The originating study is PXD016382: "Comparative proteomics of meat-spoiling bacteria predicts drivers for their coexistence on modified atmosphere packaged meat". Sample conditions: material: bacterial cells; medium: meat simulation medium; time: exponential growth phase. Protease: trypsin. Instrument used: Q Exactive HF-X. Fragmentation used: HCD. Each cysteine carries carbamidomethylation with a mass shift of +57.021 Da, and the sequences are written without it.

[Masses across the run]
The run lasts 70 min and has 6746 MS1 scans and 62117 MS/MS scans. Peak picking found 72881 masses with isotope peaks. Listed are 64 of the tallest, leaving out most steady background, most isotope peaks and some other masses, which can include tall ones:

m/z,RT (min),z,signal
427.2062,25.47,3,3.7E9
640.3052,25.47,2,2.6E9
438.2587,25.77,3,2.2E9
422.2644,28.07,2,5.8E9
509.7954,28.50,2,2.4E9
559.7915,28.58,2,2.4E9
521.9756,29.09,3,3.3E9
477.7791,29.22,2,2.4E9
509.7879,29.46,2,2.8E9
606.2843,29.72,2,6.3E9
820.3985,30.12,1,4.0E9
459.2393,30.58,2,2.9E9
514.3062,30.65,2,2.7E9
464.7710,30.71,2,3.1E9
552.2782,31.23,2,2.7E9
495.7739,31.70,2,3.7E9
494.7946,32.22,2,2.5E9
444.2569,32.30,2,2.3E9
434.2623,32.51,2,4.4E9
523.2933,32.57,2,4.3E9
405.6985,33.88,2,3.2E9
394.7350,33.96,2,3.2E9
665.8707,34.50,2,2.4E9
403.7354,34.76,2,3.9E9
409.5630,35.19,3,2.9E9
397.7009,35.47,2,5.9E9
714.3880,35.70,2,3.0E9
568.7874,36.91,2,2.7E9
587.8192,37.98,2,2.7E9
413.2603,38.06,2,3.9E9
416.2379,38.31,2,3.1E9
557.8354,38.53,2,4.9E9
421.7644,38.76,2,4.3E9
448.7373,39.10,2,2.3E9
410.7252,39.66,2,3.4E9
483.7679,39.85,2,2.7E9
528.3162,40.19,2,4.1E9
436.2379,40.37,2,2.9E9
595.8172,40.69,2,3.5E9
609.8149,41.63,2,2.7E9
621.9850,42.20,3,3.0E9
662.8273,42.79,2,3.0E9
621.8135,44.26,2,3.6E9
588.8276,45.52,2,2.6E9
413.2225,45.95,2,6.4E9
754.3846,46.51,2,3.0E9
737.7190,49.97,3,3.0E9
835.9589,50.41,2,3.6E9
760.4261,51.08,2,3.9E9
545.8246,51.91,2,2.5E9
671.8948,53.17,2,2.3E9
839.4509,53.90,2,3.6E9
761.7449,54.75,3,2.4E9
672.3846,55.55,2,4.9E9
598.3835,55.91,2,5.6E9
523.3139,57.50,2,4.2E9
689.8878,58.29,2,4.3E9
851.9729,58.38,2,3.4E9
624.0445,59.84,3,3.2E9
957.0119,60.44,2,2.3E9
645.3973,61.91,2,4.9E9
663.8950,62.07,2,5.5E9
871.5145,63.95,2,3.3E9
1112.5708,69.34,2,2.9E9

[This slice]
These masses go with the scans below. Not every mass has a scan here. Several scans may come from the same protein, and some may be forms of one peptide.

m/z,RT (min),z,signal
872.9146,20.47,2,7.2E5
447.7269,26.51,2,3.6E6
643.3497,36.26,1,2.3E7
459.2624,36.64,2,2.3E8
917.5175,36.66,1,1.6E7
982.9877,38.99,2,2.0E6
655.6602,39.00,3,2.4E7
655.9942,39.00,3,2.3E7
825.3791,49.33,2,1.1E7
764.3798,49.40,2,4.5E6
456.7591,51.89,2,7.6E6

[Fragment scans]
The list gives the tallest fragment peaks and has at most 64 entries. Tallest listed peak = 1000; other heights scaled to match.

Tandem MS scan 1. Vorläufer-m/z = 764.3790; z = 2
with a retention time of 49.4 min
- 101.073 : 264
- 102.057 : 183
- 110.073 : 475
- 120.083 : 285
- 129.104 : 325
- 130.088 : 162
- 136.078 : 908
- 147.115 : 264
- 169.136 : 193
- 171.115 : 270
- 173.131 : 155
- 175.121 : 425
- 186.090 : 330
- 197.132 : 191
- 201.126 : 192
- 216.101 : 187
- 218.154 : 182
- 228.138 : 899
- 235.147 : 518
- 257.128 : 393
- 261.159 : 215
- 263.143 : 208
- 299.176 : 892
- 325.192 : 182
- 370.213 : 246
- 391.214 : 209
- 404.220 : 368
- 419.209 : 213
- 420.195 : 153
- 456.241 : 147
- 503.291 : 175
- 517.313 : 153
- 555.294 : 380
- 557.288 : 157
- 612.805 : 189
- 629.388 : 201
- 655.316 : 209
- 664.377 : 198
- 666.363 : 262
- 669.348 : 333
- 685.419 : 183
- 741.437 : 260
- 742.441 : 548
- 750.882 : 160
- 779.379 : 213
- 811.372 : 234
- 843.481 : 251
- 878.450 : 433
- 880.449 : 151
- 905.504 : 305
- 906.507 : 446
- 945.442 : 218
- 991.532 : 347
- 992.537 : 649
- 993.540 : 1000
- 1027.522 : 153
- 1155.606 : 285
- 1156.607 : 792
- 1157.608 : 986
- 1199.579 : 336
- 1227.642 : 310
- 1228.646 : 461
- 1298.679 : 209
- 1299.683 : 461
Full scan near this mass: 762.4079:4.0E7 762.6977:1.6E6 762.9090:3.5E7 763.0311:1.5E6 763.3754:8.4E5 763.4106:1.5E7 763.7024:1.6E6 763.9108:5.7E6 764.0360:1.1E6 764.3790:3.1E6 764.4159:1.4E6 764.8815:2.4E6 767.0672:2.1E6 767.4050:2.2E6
Peak annotations: 147.115 = y1 +K, 261.159 = y2 +N, 503.291 = y4 +LE, 880.449 = y7 +DVY, 1027.522 = y8 +F, 1199.579 = y10 +GD, 201.126 = b2 +IS, 129.104 = y1-H2O, 130.088 = y1-NH3, 655.316 = y11-H2O^2+, 173.131 = a2, 101.073 = imm Q, 102.057 = imm E, 120.083 = imm F, 136.078 = imm Y
Sequence: ISQGDFDVYLENK, probability 0.99
Protein: histidine kinase (CKN69_01405, A0A2R7ZYN3)

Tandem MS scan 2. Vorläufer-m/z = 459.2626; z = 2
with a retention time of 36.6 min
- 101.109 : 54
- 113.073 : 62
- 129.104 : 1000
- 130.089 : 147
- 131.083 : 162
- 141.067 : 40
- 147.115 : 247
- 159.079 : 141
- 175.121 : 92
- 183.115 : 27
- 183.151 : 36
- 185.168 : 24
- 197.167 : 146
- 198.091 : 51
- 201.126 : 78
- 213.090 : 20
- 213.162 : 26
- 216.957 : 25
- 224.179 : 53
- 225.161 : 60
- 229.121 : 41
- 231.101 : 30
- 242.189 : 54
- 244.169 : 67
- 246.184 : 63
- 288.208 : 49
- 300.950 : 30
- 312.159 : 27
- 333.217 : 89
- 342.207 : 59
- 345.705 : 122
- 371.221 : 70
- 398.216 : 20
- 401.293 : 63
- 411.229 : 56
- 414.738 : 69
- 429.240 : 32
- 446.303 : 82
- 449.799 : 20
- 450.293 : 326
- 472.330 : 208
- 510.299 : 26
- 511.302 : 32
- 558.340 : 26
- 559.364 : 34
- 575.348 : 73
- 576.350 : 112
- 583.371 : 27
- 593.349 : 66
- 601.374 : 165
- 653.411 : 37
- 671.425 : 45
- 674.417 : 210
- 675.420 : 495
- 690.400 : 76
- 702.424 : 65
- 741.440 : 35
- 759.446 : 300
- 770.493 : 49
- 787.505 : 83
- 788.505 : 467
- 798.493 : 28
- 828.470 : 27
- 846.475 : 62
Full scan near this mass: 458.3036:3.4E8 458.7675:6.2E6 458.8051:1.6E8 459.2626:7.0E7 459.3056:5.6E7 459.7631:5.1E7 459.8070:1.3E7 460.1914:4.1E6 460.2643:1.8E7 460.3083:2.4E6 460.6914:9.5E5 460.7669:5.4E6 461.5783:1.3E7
Peak annotations: 175.121 = y1 +R, 288.208 = y2 +L, 401.293 = y3 +L, 472.330 = y4 +A, 601.374 = y5 +E, 702.424 = y6 +T, 759.446 = y7 +G, 846.475 = y8 +S, 159.079 = b2 +AS, 741.440 = y7-H2O, 371.221 = y7-H2O^2+, 828.470 = y8-H2O, 414.738 = y8-H2O^2+, 141.067 = b2-H2O, 198.091 = b3-H2O, 131.083 = a2
Sequence: ASGTEALLR, probability 0.99
Protein: Phosphoglucosamine mutase (glmM, A0A2R7ZWE5)
Probably mixed in: KLVELSVK, 2+, precursor 458.30. Ions: 147.115 = y1, 242.189 = b2, 246.184 = y2, 333.217 = y3, 446.303 = y4, 575.348 = y5, 674.417 = y6, 787.505 = y7

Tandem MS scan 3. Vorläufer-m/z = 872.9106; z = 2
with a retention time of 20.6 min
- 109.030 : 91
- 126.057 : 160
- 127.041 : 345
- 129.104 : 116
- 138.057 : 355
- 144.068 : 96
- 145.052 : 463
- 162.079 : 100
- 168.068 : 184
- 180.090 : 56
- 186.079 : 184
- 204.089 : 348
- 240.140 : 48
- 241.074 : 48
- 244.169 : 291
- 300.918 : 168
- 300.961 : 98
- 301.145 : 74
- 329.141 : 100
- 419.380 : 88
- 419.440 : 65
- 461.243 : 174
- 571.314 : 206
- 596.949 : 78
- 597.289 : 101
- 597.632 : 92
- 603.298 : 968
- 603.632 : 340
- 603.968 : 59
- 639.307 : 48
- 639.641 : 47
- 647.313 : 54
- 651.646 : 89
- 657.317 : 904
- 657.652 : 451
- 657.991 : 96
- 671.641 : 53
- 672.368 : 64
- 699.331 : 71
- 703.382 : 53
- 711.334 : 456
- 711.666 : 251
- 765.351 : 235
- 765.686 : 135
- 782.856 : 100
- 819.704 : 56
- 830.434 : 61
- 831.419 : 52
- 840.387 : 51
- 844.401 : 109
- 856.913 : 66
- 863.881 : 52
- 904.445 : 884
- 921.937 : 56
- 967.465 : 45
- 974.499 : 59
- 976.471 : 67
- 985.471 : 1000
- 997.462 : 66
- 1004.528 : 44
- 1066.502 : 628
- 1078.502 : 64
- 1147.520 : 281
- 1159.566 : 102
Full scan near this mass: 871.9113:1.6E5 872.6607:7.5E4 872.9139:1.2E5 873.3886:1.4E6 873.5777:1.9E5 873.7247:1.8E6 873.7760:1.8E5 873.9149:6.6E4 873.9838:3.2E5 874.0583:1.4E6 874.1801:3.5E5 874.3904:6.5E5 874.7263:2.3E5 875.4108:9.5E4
Peak annotations: none made
Sequence: no reliable match

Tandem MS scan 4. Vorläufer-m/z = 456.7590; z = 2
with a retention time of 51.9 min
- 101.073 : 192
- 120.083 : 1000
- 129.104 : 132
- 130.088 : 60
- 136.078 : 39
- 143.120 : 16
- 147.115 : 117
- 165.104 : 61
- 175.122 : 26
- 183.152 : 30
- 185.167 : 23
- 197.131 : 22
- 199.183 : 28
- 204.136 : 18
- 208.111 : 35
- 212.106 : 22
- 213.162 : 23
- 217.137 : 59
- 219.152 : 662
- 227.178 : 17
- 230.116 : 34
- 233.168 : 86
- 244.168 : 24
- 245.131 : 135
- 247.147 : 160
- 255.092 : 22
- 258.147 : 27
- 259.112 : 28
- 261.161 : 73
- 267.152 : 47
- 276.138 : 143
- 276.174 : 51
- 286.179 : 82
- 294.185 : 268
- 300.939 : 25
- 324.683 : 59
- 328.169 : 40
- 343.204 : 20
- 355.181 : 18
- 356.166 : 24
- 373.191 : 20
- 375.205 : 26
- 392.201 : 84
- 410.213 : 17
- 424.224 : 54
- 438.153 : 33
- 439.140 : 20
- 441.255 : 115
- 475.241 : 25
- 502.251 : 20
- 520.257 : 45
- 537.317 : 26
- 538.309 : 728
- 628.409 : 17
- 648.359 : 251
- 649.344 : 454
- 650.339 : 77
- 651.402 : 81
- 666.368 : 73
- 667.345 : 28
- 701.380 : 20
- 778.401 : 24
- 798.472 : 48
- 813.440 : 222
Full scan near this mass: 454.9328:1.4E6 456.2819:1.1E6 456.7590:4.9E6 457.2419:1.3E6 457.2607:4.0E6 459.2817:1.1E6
Peak annotations: 147.115 = y1 +K, 294.185 = y2 +F, 441.255 = y3 +F, 538.309 = y4 +P, 666.368 = y5 +Q, 813.440 = y6 +F, 247.147 = b2 +VF, 375.205 = b3 +Q, 129.104 = y1-H2O, 130.088 = y1-NH3, 276.174 = y2-H2O, 424.224 = y3-NH3, 649.344 = y5-NH3, 219.152 = a2, 217.137 = internal-PF-CO, 245.131 = internal-PF, 276.138 = internal-FQ, 373.191 = internal-FQP, 392.201 = internal-PFF, 101.073 = imm Q, 120.083 = imm F
Sequence: VFQPFFK, probability 0.99
Protein: histidine kinase (CKN69_01405, A0A2R7ZYN3)

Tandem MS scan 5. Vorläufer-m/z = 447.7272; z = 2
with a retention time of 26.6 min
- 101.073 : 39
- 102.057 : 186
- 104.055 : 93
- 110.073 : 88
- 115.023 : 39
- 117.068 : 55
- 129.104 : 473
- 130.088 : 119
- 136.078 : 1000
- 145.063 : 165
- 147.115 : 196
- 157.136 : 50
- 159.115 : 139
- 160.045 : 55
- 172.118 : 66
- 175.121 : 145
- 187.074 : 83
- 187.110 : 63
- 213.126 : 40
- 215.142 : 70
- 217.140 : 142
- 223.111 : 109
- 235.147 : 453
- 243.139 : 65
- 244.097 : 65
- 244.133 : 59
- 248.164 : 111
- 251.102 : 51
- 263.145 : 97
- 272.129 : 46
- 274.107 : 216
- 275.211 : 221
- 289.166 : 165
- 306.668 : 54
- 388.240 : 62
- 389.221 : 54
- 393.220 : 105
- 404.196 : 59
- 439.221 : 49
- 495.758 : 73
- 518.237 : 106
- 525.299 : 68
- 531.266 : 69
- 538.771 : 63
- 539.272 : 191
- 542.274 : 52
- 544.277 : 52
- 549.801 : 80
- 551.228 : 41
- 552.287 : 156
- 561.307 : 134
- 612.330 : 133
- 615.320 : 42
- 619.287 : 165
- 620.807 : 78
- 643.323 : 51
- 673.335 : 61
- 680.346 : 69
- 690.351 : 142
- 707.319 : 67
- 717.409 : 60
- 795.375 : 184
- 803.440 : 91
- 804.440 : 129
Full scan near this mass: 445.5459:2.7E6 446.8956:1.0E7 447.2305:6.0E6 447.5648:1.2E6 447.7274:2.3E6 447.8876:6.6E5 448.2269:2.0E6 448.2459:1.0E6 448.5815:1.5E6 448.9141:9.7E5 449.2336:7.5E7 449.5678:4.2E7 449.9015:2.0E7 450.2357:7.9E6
Peak annotations: 175.121 = y1 +R, 389.221 = y3 +VD, 552.287 = y4 +Y, 680.346 = y5 +Q, 795.375 = y6 +N[+0.9840], 187.110 = a2, 101.073 = imm Q, 136.078 = imm Y
Sequence: VN[+0.9840]QYVDR, probability 0.90
Protein: Phosphoglucosamine mutase (glmM, A0A2R7ZWE5)

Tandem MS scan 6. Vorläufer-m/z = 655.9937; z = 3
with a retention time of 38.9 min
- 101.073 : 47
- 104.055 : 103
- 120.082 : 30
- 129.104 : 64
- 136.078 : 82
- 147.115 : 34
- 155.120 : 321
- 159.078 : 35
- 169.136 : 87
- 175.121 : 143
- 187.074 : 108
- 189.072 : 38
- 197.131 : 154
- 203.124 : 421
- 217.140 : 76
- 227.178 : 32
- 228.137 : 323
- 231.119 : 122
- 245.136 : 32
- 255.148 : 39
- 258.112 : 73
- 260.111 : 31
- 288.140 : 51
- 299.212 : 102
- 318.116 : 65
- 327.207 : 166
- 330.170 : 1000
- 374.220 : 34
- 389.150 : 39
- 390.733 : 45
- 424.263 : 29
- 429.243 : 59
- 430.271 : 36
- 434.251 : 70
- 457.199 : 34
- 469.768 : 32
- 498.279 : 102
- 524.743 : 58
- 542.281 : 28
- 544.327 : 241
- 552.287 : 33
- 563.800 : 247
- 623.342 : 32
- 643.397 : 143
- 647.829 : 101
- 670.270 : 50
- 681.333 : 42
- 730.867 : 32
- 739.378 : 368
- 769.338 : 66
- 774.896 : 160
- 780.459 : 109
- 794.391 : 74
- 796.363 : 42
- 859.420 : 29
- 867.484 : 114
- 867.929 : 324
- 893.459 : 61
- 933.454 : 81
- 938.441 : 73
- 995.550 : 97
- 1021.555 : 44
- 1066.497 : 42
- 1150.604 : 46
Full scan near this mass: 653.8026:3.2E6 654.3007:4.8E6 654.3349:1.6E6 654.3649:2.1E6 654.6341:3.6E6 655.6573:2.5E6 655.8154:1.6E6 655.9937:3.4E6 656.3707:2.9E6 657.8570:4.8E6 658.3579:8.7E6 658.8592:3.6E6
Peak annotations: 175.121 = y1 +R, 552.287 = y4 +YVD, 794.391 = y6 +NQ, 893.459 = y7 +V, 1021.555 = y8 +K, 1150.604 = y9 +E, 739.378 = y12^2+ +PTE, 774.896 = y13^2+ +A, 867.929 = y15^2+ +GE, 933.454 = y16^2+ +M, 231.119 = b2 +VM, 288.140 = b3 +G, 730.867 = y12-NH3^2+, 859.420 = y15-NH3^2+, 203.124 = a2, 258.112 = internal-GEA, 318.116 = internal-MGE, 457.199 = internal-PTEE, 101.073 = imm Q, 104.055 = imm M, 136.078 = imm Y
Sequence: VMGEAPTEEKVNQYVDR as its M+1 isotope, probability 0.99
Protein: Phosphoglucosamine mutase (glmM, A0A2R7ZWE5)

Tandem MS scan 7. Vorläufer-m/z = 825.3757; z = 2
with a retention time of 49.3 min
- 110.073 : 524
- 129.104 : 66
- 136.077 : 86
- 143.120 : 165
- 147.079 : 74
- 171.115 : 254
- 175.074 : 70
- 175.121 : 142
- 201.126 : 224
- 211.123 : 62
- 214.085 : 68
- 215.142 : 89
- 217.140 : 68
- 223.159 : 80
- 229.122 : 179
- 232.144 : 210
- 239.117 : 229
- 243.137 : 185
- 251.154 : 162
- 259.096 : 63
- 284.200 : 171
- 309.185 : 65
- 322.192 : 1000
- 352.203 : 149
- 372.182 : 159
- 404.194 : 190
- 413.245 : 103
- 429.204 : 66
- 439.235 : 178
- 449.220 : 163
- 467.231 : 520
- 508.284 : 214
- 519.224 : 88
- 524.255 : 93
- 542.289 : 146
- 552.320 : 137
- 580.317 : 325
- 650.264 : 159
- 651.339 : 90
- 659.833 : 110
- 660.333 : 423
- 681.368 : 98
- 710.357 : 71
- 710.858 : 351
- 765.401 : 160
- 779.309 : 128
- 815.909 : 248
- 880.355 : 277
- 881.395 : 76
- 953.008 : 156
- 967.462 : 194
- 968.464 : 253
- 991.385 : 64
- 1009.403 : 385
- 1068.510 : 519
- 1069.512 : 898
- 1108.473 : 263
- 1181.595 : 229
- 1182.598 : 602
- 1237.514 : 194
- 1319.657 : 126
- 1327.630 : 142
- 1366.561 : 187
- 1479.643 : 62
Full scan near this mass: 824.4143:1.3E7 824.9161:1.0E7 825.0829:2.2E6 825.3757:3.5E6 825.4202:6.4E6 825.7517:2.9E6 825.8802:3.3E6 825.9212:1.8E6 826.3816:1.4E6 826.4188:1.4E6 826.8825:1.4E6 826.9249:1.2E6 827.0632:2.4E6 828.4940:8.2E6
Peak annotations: 175.121 = y1 +R, 232.144 = y2 +G, 404.194 = y4 +GD, 519.224 = y5 +N[+0.9840], 650.264 = y6 +M, 779.309 = y7 +E, 880.355 = y8 +T, 1009.403 = y9 +E, 1108.473 = y10 +V, 1237.514 = y11 +E, 1366.561 = y12 +E, 1479.643 = y13 +I, 171.115 = b2 +AV, 284.200 = b3 +I, 413.245 = b4 +E, 542.289 = b5 +E, 991.385 = y9-H2O, 143.120 = a2, 372.182 = internal-IEE
Sequence: AVIEEVETEMN[+0.9840]GDGR, probability 0.99
Protein: Phosphoglucosamine mutase (glmM, A0A2R7ZWE5)

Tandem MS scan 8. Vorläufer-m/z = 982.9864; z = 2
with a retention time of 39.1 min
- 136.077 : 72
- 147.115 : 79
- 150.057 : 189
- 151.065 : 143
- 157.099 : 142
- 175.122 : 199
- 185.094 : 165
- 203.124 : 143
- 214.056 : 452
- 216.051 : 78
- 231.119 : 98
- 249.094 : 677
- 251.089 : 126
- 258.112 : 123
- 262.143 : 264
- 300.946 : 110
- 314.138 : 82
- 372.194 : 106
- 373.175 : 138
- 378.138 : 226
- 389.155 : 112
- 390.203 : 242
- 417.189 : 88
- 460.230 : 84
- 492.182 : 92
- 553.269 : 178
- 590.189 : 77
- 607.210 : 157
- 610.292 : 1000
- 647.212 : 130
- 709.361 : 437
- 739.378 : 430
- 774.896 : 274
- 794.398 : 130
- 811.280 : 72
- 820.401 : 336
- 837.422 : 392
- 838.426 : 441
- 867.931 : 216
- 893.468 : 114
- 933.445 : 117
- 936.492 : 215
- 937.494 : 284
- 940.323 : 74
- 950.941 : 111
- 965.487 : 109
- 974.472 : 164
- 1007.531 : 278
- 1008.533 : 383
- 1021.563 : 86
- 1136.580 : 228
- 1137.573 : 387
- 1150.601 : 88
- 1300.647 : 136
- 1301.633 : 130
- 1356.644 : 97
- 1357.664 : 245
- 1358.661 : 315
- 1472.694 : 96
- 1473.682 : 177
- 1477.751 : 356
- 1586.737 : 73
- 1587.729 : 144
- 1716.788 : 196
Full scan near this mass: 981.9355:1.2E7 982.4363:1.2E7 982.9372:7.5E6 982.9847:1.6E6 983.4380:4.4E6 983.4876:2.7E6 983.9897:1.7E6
Peak annotations: 175.122 = y1 +R, 794.398 = y6, 893.468 = y7 +V, 1021.563 = y8 +K, 1150.601 = y9 +E, 1477.751 = y12 +PTE, 739.378 = y12^2+, 774.896 = y13^2+ +A, 867.931 = y15^2+ +GE, 933.445 = y16^2+ +M, 231.119 = b2 +VM, 417.189 = b4 +GE, 372.194 = y3-NH3, 203.124 = a2, 974.472 = prec-NH3^2+, 136.077 = imm Y
Sequence: VMGEAPTEEKVNQYVDR, probability 0.90
Protein: Phosphoglucosamine mutase (glmM, A0A2R7ZWE5)
Probably mixed in: TM[+15.9949]ENDGYEAVQVGYQDK, 2+, precursor 981.94. Ions: 147.115 = y1, 249.094 = b2, 262.143 = y2, 378.138 = b3, 390.203 = y3, 492.182 = b4, 553.269 = y4, 607.210 = b5, 610.292 = y5, 709.361 = y6, 837.422 = y7, 936.492 = y8, 1007.531 = y9, 1136.580 = y10

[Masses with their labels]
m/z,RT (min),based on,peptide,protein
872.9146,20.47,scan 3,unknown,-
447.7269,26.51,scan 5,VN[+0.9840]QYVDR,glmM
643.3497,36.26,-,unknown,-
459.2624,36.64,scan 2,ASGTEALLR,glmM
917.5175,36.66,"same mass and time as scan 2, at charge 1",ASGTEALLR,glmM
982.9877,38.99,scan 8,VMGEAPTEEKVNQYVDR,glmM
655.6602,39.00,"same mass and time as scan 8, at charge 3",VMGEAPTEEKVNQYVDR,glmM
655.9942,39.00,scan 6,VMGEAPTEEKVNQYVDR as its M+1 isotope,glmM
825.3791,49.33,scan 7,AVIEEVETEMN[+0.9840]GDGR,glmM
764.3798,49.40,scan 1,ISQGDFDVYLENK,histidine kinase (A0A2R7ZYN3)
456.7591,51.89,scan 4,VFQPFFK,histidine kinase (A0A2R7ZYN3)

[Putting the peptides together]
- Scans 1 and 4: 2 peptides of histidine kinase (CKN69_01405, A0A2R7ZYN3). These scans cover residues 127-133 and 199-211 of its 471 residues.
- Scans 2, 5, 6, 7 and 8: 4 peptides of Phosphoglucosamine mutase (glmM, A0A2R7ZWE5). These scans cover residues 395-409 and 414-439 of its 452 residues.